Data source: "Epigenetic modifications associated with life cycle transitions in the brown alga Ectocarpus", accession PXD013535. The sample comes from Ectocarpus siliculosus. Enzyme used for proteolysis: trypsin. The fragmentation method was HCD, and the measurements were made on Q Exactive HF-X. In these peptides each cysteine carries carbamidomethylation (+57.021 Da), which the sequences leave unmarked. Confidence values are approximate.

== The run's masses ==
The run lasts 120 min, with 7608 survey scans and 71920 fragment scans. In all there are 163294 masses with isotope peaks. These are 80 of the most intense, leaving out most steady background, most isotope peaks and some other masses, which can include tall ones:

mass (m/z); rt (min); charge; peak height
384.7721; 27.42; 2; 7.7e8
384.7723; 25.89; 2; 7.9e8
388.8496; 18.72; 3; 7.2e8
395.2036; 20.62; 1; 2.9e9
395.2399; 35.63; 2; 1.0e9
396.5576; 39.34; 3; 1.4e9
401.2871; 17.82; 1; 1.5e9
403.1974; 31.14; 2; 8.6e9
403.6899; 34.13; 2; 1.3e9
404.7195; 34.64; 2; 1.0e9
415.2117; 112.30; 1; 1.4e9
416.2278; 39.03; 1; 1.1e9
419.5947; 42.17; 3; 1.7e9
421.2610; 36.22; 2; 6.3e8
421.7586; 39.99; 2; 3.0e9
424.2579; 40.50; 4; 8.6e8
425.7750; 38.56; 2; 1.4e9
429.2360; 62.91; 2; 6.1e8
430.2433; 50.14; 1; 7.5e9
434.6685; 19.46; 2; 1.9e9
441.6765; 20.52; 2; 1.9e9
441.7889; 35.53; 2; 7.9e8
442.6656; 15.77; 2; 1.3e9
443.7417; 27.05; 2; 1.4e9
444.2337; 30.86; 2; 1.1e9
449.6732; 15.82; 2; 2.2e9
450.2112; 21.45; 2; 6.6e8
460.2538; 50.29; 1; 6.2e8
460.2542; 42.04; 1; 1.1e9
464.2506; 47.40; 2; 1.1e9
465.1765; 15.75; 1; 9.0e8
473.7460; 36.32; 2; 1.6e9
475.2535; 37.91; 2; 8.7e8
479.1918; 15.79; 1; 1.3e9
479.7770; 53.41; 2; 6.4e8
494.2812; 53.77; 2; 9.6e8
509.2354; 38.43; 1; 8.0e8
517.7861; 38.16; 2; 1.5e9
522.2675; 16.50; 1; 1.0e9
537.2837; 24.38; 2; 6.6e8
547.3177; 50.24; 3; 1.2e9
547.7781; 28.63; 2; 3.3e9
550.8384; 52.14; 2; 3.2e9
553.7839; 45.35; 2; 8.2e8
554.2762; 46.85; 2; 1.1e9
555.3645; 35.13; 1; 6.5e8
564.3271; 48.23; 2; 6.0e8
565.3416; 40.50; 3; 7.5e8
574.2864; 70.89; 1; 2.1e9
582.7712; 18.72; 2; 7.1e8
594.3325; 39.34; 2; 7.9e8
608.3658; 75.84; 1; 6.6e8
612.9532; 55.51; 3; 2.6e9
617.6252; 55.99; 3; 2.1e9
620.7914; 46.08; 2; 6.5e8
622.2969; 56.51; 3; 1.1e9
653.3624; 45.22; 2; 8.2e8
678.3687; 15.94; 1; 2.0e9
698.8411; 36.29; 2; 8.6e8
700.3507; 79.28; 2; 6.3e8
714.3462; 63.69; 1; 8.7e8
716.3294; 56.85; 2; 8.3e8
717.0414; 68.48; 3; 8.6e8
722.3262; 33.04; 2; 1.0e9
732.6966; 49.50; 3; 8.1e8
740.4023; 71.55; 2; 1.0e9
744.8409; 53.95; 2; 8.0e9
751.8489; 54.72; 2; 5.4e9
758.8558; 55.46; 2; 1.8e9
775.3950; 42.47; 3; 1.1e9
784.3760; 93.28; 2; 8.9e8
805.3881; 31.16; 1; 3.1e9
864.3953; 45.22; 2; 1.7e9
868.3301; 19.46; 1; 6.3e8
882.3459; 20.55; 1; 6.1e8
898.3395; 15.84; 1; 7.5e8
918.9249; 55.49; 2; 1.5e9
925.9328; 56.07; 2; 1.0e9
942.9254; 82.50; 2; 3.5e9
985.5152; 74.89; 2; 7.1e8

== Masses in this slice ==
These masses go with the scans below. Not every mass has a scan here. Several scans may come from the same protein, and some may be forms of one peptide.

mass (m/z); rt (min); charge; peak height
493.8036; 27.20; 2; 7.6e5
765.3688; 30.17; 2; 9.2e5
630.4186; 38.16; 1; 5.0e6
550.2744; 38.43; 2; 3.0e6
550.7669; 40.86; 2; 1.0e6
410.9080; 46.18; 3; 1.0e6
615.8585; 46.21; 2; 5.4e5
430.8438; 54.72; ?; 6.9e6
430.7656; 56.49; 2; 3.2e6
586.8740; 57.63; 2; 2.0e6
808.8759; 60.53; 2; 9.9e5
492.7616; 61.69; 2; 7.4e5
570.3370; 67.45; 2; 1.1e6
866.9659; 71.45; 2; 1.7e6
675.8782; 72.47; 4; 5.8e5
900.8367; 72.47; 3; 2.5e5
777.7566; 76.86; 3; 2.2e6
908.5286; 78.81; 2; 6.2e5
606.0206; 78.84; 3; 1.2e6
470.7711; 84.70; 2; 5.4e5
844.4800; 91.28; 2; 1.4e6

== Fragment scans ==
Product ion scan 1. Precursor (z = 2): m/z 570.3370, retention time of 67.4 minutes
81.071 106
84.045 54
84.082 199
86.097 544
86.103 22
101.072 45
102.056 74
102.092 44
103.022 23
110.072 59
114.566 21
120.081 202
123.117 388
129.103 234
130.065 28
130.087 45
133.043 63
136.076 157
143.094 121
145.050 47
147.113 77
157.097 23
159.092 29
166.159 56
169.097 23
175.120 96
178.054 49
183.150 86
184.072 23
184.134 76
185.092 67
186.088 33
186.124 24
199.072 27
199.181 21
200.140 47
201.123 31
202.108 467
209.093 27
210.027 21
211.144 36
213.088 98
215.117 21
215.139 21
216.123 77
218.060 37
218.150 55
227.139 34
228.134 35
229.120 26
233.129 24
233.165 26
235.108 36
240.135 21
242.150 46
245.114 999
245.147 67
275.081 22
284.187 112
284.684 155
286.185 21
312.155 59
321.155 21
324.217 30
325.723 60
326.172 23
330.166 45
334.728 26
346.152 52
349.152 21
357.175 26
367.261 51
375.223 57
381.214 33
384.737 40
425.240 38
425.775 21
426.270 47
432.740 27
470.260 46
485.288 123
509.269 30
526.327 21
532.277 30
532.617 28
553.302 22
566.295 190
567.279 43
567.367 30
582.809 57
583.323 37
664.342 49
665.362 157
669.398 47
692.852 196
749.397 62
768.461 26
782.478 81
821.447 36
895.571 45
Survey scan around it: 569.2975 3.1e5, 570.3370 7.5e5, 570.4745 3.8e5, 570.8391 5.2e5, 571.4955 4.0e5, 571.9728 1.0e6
Best candidate: AKINLEILPE
Confidence in the match: 0.90
Fragment annotation: 245.114 (y2), 86.097 (immonium L/I), 84.082 (immonium K-NH3), 782.478 (b7), 102.056 (immonium E), 84.045 (immonium E-H2O), 669.398 (b6), 200.140 (b2), 470.260 (INLE internal), 895.571 (b8), 357.175 (NLE internal)

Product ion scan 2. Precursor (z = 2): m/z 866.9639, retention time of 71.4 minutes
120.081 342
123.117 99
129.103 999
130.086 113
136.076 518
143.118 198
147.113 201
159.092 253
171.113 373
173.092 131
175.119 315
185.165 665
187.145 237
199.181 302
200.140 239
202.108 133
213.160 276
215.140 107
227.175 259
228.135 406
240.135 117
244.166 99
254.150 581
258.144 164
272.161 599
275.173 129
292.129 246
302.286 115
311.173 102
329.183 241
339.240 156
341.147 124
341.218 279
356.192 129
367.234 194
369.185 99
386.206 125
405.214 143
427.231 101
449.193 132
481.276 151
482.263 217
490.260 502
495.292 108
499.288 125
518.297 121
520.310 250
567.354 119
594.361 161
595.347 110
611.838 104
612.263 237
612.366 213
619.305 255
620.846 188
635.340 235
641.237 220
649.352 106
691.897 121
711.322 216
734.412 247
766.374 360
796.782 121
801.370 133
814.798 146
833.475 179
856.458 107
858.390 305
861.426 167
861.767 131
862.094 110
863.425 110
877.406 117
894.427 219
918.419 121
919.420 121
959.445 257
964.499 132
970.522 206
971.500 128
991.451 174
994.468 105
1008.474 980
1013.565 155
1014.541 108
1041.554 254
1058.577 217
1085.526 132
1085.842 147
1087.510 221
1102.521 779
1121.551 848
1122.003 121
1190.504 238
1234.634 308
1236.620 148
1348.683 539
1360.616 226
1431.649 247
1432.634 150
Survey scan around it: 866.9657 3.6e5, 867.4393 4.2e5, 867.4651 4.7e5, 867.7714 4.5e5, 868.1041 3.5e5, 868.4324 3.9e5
Best candidate: VATINLINQFESQQK
Confidence in the match: 0.99
Fragment annotation: 129.103 (y1-H2O), 1008.474 (y8), 1121.551 (y9), 272.161 (b3), 254.150 (b3-H2O), 1348.683 (y11), 490.260 (y4), 171.113 (b2), 766.374 (y6), 120.081 (immonium F), 1234.634 (y10), 341.218 (INL internal), 619.305 (y5), 329.183 (TIN internal), 894.427 (y7), 482.263 (b5-NH3), 612.366 (b6), 147.113 (y1), 143.118 (a2), 367.234 (b4-H2O), 991.451 (y8-NH3), 258.144 (y2-NH3), 594.361 (b6-H2O), 481.276 (b5-H2O), 356.192 (INQ internal), 275.173 (y2), 386.206 (y3-NH3), 499.288 (b5), 877.406 (y7-NH3), 130.086 (y1-NH3), 595.347 (b6-NH3), 311.173 (TIN-H2O internal), 244.166 (a3)

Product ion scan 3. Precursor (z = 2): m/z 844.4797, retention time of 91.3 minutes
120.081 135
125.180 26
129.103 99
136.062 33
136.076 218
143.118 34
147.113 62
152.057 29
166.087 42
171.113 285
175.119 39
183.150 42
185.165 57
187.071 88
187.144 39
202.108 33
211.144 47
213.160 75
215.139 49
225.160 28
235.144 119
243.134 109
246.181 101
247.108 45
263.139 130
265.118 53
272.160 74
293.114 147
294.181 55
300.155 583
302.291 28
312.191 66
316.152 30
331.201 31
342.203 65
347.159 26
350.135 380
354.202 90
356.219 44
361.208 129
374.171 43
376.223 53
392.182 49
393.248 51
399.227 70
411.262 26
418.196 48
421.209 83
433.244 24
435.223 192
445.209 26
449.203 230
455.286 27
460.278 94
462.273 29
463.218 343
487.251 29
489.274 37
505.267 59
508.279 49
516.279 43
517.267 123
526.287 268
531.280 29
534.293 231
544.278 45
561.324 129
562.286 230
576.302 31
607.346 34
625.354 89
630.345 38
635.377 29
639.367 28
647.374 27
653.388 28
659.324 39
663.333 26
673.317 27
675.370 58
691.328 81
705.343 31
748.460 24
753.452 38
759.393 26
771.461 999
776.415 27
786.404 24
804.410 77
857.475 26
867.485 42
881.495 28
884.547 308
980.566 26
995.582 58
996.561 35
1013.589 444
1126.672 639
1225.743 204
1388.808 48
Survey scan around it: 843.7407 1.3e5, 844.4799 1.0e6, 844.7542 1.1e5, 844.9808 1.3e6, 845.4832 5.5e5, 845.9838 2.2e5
Best candidate: LGEYVIEIPLTVDVK
Confidence in the match: 0.99
Fragment annotation: 771.461 (y7), 1126.672 (y10), 300.155 (b3), 1013.589 (y9), 350.135 (GEY internal), 463.218 (b4), 884.547 (y8), 171.113 (b2), 526.287 (PLTVD internal), 534.293 (a5), 449.203 (GEYV internal), 562.286 (b5), 136.076 (immonium Y), 1225.743 (y11), 435.223 (a4), 293.114 (EY internal), 263.139 (YV internal), 561.324 (y5), 361.208 (y3), 235.144 (YV-CO internal), 243.134 (IE internal), 246.181 (y2), 129.103 (y1-H2O), 460.278 (y4), 625.354 (PLTVDV internal), 187.071 (GE internal), 804.410 (b7), 213.160 (VI internal), 272.160 (a3), 312.191 (PLT internal), 342.203 (VIE internal), 147.113 (y1), 505.267 (EYVI internal), 675.370 (b6), 995.582 (y9-H2O), 185.165 (VI-CO internal), 294.181 (PLT-H2O internal), 265.118 (EY-CO internal), 376.223 (YVI internal), 215.139 (LT internal), 392.182 (EYV internal), 1388.808 (y12), 211.144 (IP internal), 544.278 (b5-H2O), 356.219 (IEI internal), 374.171 (EYV-H2O internal), 183.150 (IP-CO internal), 187.144 (LT-CO internal), 753.452 (y7-H2O), 996.561 (y9-NH3), 143.118 (a2), 316.152 (TVD internal), 776.415 (a7), 647.374 (a6), 455.286 (VIEI internal), 445.209 (b4-H2O), 411.262 (PLTV internal), 786.404 (b7-H2O)

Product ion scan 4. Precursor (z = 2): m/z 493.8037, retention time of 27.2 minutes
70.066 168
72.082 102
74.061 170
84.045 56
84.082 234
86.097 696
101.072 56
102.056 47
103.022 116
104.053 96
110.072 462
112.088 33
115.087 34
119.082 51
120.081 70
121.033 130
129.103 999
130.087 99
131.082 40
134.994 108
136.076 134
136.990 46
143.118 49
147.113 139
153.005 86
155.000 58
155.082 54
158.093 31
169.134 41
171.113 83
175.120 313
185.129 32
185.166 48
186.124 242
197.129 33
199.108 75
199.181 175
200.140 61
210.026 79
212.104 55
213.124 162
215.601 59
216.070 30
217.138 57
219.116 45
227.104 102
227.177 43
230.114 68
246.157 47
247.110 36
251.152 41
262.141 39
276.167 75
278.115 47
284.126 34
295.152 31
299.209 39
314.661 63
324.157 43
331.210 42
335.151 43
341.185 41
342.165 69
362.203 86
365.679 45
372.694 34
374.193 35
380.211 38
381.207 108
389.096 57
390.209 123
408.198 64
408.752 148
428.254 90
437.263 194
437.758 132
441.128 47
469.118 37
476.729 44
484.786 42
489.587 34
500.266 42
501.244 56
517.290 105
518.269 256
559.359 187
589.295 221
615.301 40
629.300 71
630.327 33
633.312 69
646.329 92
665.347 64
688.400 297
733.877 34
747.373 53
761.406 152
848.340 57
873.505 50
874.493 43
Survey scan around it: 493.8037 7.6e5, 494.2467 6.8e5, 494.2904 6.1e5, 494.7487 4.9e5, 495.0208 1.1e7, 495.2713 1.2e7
Best candidate: LGKEGTLIR
Confidence in the match: 0.98
Fragment annotation: 86.097 (immonium L/I), 175.120 (y1), 688.400 (y6), 84.082 (immonium K-NH3), 437.263 (y8^2), 559.359 (y5), 74.061 (immonium T), 408.752 (y7^2), 428.254 (b4), 171.113 (b2), 84.045 (immonium E-H2O), 143.118 (a2), 102.056 (immonium E), 299.209 (b3), 112.088 (immonium R-NH3), 158.093 (y1-NH3)

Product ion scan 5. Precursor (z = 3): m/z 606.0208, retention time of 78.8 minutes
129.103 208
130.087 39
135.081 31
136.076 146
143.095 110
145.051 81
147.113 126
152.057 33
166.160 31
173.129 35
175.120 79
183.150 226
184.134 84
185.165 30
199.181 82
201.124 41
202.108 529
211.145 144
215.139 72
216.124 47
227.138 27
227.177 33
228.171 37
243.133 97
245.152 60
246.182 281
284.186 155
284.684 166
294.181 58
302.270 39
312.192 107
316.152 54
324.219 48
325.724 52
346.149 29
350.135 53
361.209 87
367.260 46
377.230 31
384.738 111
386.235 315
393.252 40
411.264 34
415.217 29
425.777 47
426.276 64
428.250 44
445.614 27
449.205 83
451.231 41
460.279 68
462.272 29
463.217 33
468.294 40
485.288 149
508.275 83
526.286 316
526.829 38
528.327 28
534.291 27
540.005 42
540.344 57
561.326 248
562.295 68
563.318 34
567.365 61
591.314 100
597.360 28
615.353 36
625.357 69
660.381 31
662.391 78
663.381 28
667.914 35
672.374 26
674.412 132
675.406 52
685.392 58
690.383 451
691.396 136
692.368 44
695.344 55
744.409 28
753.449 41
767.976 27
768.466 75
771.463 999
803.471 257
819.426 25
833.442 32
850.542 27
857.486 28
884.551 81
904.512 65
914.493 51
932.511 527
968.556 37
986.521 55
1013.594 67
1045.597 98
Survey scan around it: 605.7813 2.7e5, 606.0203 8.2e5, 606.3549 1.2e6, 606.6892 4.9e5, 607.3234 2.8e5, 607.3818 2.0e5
Against scan 3, this peptide measures about 128.10 Da heavier. Shared peaks include scan 3's y1, y2, y3, y4, y5, y7, y8 and y9. Shifted by that mass: that scan's b3 to 428.250 (b4 here), b4 to 591.314 (b5 here), b5 to 690.383 (b6 here), b6 to 803.471 (b7 here), b7 to 932.511 (b8 here).
Best candidate: KLGEYVIEIPLTVDVK
Confidence in the match: 0.99
Fragment annotation: 771.463 (y7), 932.511 (b8), 690.383 (b6), 526.286 (PLTVD internal), 386.235 (y7^2), 246.182 (y2), 803.471 (b7), 561.326 (y5), 183.150 (IP-CO internal), 129.103 (y1-H2O), 136.076 (immonium Y), 211.145 (IP internal), 674.412 (y6), 147.113 (y1), 312.192 (PLT internal), 591.314 (b5), 1045.597 (b9), 243.133 (IE internal), 361.209 (y3), 449.205 (GEYV internal), 884.551 (y8), 662.391 (a6), 215.139 (LT internal), 625.357 (PLTVDV internal), 460.279 (y4), 1013.594 (y9), 904.512 (a8), 294.181 (PLT-H2O internal), 316.152 (TVD internal), 350.135 (GEY internal), 914.493 (b8-H2O), 428.250 (b4), 201.124 (TV internal), 753.449 (y7-H2O), 130.087 (y1-NH3), 228.171 (y2-H2O), 173.129 (TV-CO internal), 563.318 (b10-NH3^2), 411.264 (PLTV internal), 463.217 (LGEY internal), 377.230 (y7-H2O^2), 415.217 (TVDV internal), 672.374 (b6-H2O)

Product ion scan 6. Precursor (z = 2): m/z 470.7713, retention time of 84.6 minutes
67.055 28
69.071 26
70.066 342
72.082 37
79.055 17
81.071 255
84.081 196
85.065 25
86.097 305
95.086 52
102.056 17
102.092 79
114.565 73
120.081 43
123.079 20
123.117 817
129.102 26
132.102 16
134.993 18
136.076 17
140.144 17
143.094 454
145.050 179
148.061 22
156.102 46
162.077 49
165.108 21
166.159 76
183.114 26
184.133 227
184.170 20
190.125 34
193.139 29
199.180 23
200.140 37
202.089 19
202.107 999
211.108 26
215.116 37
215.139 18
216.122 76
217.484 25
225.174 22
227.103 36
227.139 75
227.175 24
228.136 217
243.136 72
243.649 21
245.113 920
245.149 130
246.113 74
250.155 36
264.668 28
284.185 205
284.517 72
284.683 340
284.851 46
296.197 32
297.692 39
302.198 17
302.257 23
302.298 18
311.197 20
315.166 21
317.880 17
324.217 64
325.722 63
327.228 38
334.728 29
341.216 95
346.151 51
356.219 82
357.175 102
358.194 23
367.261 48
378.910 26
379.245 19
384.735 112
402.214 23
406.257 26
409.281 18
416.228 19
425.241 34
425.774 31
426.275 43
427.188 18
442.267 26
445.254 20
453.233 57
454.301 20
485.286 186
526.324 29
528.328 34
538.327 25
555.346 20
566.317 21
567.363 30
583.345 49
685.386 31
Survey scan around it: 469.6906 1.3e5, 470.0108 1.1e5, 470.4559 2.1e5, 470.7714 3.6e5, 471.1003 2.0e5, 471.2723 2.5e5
Best candidate: INLEILPE
Confidence in the match: 0.98
Fragment annotation: 245.113 (y2), 70.066 (immonium P), 86.097 (immonium L/I), 228.136 (b2), 357.175 (NLE internal), 341.216 (b3), 356.219 (LEI internal), 453.233 (b4-NH3), 583.345 (b5), 200.140 (a2), 227.103 (y2-H2O), 211.108 (b2-NH3), 358.194 (y3), 148.061 (y1), 566.317 (b5-NH3), 102.056 (immonium E)

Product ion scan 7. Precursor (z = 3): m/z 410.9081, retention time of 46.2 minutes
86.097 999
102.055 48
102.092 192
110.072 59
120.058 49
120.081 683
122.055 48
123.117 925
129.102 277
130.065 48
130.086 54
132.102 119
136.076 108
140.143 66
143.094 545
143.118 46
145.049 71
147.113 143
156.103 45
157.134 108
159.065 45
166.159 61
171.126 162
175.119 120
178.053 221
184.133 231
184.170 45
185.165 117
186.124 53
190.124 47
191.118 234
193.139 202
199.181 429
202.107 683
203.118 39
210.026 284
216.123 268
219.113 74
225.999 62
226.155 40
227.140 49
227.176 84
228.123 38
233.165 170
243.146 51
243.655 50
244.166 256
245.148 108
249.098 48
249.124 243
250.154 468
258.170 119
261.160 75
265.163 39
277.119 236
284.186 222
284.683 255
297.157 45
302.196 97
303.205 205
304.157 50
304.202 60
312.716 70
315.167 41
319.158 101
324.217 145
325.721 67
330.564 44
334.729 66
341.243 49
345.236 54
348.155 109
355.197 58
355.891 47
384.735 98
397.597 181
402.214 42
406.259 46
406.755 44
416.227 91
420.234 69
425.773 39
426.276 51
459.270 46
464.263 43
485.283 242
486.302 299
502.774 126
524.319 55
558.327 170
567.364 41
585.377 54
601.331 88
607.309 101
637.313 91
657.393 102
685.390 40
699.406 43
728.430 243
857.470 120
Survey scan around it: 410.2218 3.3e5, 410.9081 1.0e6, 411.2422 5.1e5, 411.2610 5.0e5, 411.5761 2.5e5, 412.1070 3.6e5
Best candidate: LLFEAVGKEPK
Confidence in the match: 0.99
Fragment annotation: 86.097 (immonium L/I), 120.081 (immonium F), 199.181 (a2), 129.102 (y1-H2O), 244.166 (y2), 728.430 (y7), 558.327 (y5), 147.113 (y1), 502.774 (y9^2), 857.470 (y8), 348.155 (FEA internal), 657.393 (y6), 227.176 (b2), 420.234 (y8-H2O^2), 355.197 (y3-H2O), 130.086 (y1-NH3), 227.140 (y2-NH3), 102.055 (immonium E), 297.157 (GKE-H2O internal), 315.167 (GKE internal), 226.155 (y2-H2O)

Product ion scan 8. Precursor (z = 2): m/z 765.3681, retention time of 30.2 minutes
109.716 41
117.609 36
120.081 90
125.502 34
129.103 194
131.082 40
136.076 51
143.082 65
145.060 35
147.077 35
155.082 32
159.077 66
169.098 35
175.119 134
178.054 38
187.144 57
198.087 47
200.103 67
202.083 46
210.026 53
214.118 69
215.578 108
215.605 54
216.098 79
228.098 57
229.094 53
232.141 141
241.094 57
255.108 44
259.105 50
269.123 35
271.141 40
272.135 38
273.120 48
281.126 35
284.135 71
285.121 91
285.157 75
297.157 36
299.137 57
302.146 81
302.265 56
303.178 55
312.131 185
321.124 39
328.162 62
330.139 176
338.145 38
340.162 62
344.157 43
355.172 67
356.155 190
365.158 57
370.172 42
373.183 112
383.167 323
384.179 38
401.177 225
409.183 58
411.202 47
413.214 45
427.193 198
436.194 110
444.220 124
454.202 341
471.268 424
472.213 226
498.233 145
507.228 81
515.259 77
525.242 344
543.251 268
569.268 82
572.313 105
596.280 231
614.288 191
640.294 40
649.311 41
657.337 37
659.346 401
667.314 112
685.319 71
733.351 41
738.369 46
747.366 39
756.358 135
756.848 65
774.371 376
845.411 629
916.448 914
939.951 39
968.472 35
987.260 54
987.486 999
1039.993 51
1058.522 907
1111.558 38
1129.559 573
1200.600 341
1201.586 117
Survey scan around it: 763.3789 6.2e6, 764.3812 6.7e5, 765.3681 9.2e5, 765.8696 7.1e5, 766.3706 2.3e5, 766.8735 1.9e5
Best candidate: GGSGAAAAAAADSTPAAGR
Confidence in the match: 0.99
Fragment annotation: 987.486 (y11), 916.448 (y10), 1058.522 (y12), 845.411 (y9), 1129.559 (y13), 471.268 (y5), 659.346 (y7), 774.371 (y8), 525.242 (b8-H2O), 454.202 (b7-H2O), 1200.600 (y14), 383.167 (b6-H2O), 543.251 (b8), 596.280 (b9-H2O), 472.213 (b7), 401.177 (b6), 614.288 (b9), 312.131 (b5-H2O), 330.139 (b5), 232.141 (y2), 756.358 (b11), 175.119 (y1), 444.220 (a7), 373.183 (a6), 667.314 (b10-H2O), 572.313 (y6), 302.146 (a5), 216.098 (SGA internal), 515.259 (a8), 285.157 (AAAA internal), 685.319 (b10), 214.118 (AAA internal), 200.103 (GAA internal), 143.082 (AA internal), 756.848 (p-NH3^2), 241.094 (b4-H2O), 303.178 (y3), 259.105 (b4), 273.120 (GSGA internal), 198.087 (SGA-H2O internal), 202.083 (b3), 271.141 (GAAA internal), 1111.558 (y13-H2O), 297.157 (PAAG internal), 169.098 (PA internal), 145.060 (GS internal)

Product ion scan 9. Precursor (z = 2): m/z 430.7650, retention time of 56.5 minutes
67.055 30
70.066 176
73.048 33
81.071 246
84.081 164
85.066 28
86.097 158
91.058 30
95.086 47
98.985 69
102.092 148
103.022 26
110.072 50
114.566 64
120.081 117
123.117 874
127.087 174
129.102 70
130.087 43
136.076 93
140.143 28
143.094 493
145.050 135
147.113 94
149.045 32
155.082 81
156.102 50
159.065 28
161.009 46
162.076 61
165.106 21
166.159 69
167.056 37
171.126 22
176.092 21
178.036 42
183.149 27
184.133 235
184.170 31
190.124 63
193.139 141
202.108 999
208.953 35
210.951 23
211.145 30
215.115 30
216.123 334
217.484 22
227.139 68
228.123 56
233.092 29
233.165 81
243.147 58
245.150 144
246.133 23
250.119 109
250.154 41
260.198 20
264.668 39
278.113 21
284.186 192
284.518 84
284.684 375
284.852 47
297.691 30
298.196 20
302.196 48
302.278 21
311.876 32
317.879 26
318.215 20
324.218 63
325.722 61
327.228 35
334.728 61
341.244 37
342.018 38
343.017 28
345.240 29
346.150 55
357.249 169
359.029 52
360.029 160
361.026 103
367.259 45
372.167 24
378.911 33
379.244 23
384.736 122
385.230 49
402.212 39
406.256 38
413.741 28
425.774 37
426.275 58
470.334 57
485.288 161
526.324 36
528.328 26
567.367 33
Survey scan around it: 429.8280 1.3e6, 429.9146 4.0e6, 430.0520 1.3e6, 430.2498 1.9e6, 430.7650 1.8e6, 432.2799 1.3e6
Best candidate: NYLIPLK
Confidence in the match: 0.90
Fragment annotation: 70.066 (immonium P), 357.249 (y3), 84.081 (immonium K-NH3), 86.097 (immonium L/I), 250.119 (a2), 147.113 (y1), 136.076 (immonium Y), 129.102 (y1-H2O), 470.334 (y4), 130.087 (y1-NH3), 278.113 (b2), 260.198 (y2)

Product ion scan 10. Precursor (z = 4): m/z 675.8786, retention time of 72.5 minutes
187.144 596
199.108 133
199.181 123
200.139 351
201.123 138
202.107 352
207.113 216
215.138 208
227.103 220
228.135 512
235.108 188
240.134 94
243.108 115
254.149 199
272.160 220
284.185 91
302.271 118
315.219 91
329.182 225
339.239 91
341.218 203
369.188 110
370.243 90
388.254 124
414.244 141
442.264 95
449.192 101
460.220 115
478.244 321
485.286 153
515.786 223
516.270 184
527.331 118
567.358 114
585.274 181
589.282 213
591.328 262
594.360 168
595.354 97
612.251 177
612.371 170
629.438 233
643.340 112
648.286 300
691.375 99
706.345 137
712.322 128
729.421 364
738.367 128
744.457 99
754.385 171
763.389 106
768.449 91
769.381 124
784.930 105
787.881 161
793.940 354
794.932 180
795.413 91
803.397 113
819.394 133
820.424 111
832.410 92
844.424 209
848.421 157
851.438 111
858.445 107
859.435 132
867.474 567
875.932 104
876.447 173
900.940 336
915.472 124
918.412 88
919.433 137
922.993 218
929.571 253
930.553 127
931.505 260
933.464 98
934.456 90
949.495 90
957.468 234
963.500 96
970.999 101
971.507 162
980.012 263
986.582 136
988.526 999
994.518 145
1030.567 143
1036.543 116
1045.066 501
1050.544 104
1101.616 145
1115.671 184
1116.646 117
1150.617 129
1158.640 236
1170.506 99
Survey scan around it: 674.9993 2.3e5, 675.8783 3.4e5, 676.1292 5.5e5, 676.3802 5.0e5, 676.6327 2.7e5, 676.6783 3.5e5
Best candidate: VATINLINQFESQQKELDLKQIK
Confidence in the match: 0.99
Fragment annotation: 988.526 (y16^2), 867.474 (y14^2), 1045.066 (y17^2), 729.421 (y12^2), 793.940 (y13^2), 980.012 (y16-NH3^2), 931.505 (y15^2), 1158.640 (y19^2), 629.438 (y5), 329.182 (TIN internal), 272.160 (b3), 922.993 (y15-NH3^2), 341.218 (INL internal), 254.149 (b3-H2O), 612.371 (b6), 594.360 (b6-H2O), 485.286 (y8-NH3^2), 1101.616 (y18^2), 986.582 (y8), 388.254 (y3), 1036.543 (b18^2), 784.930 (y13-H2O^2), 744.457 (y6), 595.354 (b6-NH3), 442.264 (TINL internal), 315.219 (y5^2), 370.243 (y3-H2O)

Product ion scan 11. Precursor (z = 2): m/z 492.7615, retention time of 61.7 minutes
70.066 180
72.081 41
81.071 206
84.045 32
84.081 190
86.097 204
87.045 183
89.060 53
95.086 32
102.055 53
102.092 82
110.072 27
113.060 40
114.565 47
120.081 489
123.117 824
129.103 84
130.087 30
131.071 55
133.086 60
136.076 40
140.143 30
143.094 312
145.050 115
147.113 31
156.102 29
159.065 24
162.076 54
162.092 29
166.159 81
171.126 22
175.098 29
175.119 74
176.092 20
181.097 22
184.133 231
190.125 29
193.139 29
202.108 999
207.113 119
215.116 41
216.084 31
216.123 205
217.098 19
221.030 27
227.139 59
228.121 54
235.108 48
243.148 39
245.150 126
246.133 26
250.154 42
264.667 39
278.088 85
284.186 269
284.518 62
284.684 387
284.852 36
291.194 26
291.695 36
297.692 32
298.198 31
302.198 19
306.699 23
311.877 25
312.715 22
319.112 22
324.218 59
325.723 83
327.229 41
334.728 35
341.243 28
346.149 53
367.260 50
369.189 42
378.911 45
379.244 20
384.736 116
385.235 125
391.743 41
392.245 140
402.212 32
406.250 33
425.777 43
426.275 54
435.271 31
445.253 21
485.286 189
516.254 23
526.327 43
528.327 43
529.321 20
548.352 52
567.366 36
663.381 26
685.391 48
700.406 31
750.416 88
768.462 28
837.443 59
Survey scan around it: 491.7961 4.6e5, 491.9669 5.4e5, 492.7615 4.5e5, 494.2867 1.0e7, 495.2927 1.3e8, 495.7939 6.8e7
Best candidate: FSSDLFIR
Confidence in the match: 0.90
Fragment annotation: 120.081 (immonium F), 86.097 (immonium L/I), 207.113 (a2), 750.416 (y6), 175.119 (y1), 837.443 (y7), 548.352 (y4), 235.108 (b2), 435.271 (y3), 663.381 (y5), 217.098 (b2-H2O)

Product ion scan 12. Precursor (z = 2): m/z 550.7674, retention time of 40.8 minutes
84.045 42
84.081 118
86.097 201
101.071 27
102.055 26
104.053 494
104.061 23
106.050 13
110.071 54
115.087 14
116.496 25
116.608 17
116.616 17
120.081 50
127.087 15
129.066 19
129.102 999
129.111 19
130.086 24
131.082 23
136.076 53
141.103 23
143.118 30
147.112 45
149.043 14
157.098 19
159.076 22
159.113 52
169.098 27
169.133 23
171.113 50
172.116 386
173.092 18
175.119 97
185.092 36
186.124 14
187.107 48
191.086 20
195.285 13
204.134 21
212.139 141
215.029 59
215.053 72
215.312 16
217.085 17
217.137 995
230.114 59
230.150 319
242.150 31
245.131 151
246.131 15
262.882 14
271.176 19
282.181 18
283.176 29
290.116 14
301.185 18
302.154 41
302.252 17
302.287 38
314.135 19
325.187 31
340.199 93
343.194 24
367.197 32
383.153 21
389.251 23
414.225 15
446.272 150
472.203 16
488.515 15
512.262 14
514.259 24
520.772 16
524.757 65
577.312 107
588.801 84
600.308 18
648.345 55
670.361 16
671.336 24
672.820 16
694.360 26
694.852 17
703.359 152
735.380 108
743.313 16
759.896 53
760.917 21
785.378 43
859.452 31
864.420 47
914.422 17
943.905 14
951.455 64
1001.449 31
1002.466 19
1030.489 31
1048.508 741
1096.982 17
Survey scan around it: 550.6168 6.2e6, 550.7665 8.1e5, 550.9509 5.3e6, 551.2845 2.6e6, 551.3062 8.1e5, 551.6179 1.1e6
Best candidate: VSEN(+0.98)GVFYGK
Confidence in the match: 0.85
Fragment annotation: 129.102 (y1-H2O), 84.081 (immonium K-NH3), 136.076 (immonium Y), 159.113 (a2), 120.081 (immonium F), 187.107 (b2), 147.112 (y1), 785.378 (y7), 84.045 (immonium E-H2O), 367.197 (y3), 1001.449 (y9), 169.098 (b2-H2O), 102.055 (immonium E), 514.259 (y4), 130.086 (y1-NH3), 204.134 (y2), 914.422 (y8), 670.361 (y6), 186.124 (y2-H2O)

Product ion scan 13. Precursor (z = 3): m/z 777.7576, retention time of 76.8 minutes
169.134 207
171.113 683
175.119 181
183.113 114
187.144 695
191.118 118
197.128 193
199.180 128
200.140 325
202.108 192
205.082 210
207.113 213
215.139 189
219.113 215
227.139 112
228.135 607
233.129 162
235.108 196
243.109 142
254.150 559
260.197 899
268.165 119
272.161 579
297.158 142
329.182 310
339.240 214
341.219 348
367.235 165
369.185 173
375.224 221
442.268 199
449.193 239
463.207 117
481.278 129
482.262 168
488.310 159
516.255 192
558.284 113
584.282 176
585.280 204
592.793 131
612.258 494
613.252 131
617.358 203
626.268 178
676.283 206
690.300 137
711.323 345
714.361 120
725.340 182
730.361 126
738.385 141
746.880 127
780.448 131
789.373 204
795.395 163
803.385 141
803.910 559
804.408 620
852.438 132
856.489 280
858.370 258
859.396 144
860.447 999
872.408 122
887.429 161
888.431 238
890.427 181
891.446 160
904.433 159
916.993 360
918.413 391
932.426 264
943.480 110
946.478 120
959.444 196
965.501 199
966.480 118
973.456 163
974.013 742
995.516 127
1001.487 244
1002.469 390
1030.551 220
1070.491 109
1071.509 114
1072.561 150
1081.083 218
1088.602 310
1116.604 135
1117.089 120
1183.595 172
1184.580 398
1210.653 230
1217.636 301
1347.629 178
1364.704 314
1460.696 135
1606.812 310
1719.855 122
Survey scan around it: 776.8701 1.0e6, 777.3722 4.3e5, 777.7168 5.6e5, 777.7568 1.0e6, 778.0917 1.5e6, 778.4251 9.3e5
Compared with scan 10, this peptide measures about 369.23 Da lighter. Recurring here: scan 10's b3. Moved by the same mass, divided by the ion's charge: that scan's y5 to 260.197 (y2 here), y6 to 375.224 (y3 here), y8 to 617.358 (y5 here), y15^2 to 746.880 (y12^2 here), y16^2 to 803.910 (y13^2 here).
Best candidate: VATINLINQFESQQKELDLK
Confidence in the match: 0.99
Fragment annotation: 860.447 (y14^2), 260.197 (y2), 974.013 (y16^2), 171.113 (b2), 804.408 (y13^2 isotope), 272.161 (b3), 254.150 (b3-H2O), 803.910 (y13^2), 916.993 (y15^2), 341.219 (INL internal), 1364.704 (y11), 1606.812 (y13), 329.182 (TIN internal), 1088.602 (y9), 1217.636 (y10), 856.489 (y7-NH3), 375.224 (y3), 1030.551 (y17^2), 1081.083 (y18^2), 617.358 (y5), 965.501 (y16-NH3^2), 442.268 (TINL internal), 482.262 (b5-NH3), 367.235 (b4-H2O), 795.395 (y13-NH3^2), 488.310 (y4), 1072.561 (y18-NH3^2), 738.385 (y12-NH3^2), 1116.604 (y19^2), 481.278 (b5-H2O), 746.880 (y12^2)

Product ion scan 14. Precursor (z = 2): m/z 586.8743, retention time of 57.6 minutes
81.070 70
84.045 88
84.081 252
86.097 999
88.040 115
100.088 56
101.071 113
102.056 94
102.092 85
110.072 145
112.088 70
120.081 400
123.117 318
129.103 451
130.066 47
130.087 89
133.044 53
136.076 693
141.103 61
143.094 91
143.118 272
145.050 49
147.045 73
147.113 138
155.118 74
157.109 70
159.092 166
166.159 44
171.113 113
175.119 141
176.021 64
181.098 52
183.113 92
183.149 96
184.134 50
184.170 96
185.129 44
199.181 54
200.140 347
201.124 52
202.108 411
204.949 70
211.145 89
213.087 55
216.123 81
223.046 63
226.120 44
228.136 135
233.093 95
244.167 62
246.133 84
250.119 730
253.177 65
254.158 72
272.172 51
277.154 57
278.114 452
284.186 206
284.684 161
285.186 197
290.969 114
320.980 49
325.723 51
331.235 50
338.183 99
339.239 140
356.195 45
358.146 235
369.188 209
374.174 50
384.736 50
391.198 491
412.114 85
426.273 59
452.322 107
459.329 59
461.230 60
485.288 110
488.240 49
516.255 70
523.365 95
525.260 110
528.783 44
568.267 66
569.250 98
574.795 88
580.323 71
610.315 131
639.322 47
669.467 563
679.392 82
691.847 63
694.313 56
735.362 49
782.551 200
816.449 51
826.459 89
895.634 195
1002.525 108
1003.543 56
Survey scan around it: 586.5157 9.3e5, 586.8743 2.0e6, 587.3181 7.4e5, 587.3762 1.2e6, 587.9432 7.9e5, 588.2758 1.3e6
Compared with scan 9, the neutral mass is about 312.22 Da heavier. Shared peaks include that scan's b2 and y1. Moved by the same mass: scan 9's y3 to 669.467 (y6 here), y4 to 782.551 (y7 here).
Best candidate: NYLIPLKLAK
Confidence in the match: 0.99
Fragment annotation: 86.097 (immonium L/I), 250.119 (a2), 136.076 (immonium Y), 669.467 (y6), 391.198 (b3), 278.114 (b2), 129.103 (y1-H2O), 200.140 (y2-H2O), 84.081 (immonium K-NH3), 782.551 (y7), 895.634 (y8), 339.239 (PLK internal), 147.113 (y1), 452.322 (IPLK internal), 523.365 (PLKLA internal), 130.087 (y1-NH3), 459.329 (y4), 201.124 (y2-NH3), 374.174 (b3-NH3), 331.235 (y3)

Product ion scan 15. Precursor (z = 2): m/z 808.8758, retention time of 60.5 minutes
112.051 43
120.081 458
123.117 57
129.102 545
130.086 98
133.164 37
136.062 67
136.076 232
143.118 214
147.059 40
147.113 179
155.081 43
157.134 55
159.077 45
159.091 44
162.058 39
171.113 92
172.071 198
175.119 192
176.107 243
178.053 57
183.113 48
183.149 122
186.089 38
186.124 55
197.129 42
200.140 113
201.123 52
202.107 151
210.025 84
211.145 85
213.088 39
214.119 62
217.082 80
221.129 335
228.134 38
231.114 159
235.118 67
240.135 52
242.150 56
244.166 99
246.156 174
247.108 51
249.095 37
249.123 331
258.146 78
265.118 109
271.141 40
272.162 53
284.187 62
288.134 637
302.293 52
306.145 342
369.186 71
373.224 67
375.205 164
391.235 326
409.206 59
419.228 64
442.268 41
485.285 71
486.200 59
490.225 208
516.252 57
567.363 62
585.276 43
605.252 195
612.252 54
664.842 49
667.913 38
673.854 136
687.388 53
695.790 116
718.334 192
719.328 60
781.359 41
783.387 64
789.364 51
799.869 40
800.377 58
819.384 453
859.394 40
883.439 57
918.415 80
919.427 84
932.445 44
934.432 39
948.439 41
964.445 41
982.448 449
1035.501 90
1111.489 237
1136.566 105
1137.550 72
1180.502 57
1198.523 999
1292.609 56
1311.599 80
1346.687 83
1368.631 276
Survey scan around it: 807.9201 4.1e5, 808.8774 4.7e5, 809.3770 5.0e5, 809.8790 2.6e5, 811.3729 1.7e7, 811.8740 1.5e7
Best candidate: FTGISEYTIDDEAR
Confidence in the match: 0.99
Fragment annotation: 1198.523 (y10), 288.134 (b3-H2O), 120.081 (immonium F), 819.384 (y7), 982.448 (y8), 306.145 (b3), 221.129 (a2), 249.123 (b2), 391.235 (a4), 1368.631 (y12), 1111.489 (y9), 136.076 (immonium Y), 143.118 (GI-CO internal), 490.225 (y4), 605.252 (y5), 718.334 (y6), 175.119 (y1), 246.156 (y2), 231.114 (b2-H2O), 265.118 (YT internal), 171.113 (GI internal), 1311.599 (y11), 217.082 (SE internal), 258.146 (GIS internal), 419.228 (b4), 800.377 (p-H2O^2 isotope), 1180.502 (y10-H2O), 272.162 (TGI internal), 240.135 (GIS-H2O internal), 201.123 (IS internal), 247.108 (YT-H2O internal), 183.113 (IS-H2O internal), 159.077 (TG internal), 964.445 (y8-H2O), 799.869 (p-H2O^2)

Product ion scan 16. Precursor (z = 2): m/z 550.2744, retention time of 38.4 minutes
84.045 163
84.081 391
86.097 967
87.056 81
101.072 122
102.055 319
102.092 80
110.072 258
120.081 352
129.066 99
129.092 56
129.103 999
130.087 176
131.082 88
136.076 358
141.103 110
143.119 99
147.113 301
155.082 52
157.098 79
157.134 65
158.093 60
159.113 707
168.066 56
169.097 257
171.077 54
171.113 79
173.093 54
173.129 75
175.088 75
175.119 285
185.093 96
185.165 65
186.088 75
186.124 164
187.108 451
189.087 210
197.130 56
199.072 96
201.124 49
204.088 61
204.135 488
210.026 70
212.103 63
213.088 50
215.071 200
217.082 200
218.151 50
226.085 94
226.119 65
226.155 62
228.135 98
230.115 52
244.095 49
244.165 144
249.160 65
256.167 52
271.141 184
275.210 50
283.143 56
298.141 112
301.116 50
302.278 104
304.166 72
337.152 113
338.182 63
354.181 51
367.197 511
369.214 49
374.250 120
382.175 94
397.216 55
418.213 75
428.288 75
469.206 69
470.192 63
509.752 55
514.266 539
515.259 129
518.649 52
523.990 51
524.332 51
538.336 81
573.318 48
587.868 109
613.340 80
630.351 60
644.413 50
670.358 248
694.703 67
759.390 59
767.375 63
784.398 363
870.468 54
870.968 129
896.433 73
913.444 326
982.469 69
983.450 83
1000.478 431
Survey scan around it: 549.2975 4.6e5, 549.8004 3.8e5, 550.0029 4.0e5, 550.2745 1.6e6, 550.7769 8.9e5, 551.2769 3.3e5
Relative to scan 12, this peptide measures about 0.99 Da lighter. Shared peaks include scan 12's b2, y1, y2, y3, y4 and y6. Moved by the same mass: scan 12's y7 to 784.398, y8 to 913.444, y9 to 1000.478.
Best candidate: VSENGVFYGK
Confidence in the match: 0.99
Fragment annotation: 129.103 (y1-H2O), 159.113 (a2), 514.266 (y4), 367.197 (y3), 204.135 (y2), 187.108 (b2), 1000.478 (y9), 84.081 (immonium K-NH3), 784.398 (y7), 136.076 (immonium Y), 120.081 (immonium F), 913.444 (y8), 102.055 (immonium E), 147.113 (y1), 169.097 (b2-H2O), 670.358 (y6), 271.141 (NGV internal), 130.087 (y1-NH3), 186.124 (y2-H2O), 84.045 (immonium E-H2O), 298.141 (b3-H2O), 983.450 (y9-NH3), 87.056 (immonium N), 613.340 (y5), 304.166 (GVF internal), 982.469 (y9-H2O), 469.206 (b5-H2O), 767.375 (y7-NH3), 470.192 (b5-NH3), 301.116 (ENG internal)

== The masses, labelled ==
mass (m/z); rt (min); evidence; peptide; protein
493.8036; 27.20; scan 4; LGKEGTLIR; rpl9
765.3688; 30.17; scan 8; GGSGAAAAAAADSTPAAGR; UBA domain-containing protein (D7G2U2)
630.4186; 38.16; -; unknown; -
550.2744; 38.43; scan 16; VSENGVFYGK; rpl9
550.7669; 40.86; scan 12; VSEN(+0.98)GVFYGK; rpl9
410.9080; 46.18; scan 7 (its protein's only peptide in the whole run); LLFEAVGKEPK; DVR (rests on one peptide)
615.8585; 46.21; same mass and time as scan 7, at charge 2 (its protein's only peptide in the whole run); LLFEAVGKEPK; DVR (rests on one peptide)
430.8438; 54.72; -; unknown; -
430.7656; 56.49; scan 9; NYLIPLK; rpl9
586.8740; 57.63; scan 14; NYLIPLKLAK; rpl9
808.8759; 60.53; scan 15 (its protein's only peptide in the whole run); FTGISEYTIDDEAR; SOUL heme-binding protein-like (D7G9H5) (rests on one peptide)
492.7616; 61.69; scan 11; FSSDLFIR; UBA domain-containing protein (D7G2U2)
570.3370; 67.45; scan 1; AKINLEILPE; rpl9
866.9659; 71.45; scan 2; VATINLINQFESQQK; rpl9
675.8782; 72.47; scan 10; VATINLINQFESQQKELDLKQIK; rpl9
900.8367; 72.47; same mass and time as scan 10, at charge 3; VATINLINQFESQQKELDLKQIK; rpl9
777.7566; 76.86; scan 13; VATINLINQFESQQKELDLK; rpl9
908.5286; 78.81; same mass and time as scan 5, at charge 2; KLGEYVIEIPLTVDVK; rpl9
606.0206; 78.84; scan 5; KLGEYVIEIPLTVDVK; rpl9
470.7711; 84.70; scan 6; INLEILPE; rpl9
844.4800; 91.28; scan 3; LGEYVIEIPLTVDVK; rpl9

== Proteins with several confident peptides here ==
- Scans 1, 2, 3, 4, 5, 6, 9, 10, 12, 13, 14 and 16: 11 peptides of Large ribosomal subunit protein bL9c (rpl9, D1J712). These scans cover residues 17-25, 33-65, 89-98 and 130-155 of its 155 residues.
- Scans 8 and 11: 2 peptides of UBA domain-containing protein (Esi_0488_0002, D7G2U2). These scans cover residues 674-692 and 728-735 of its 1157 residues.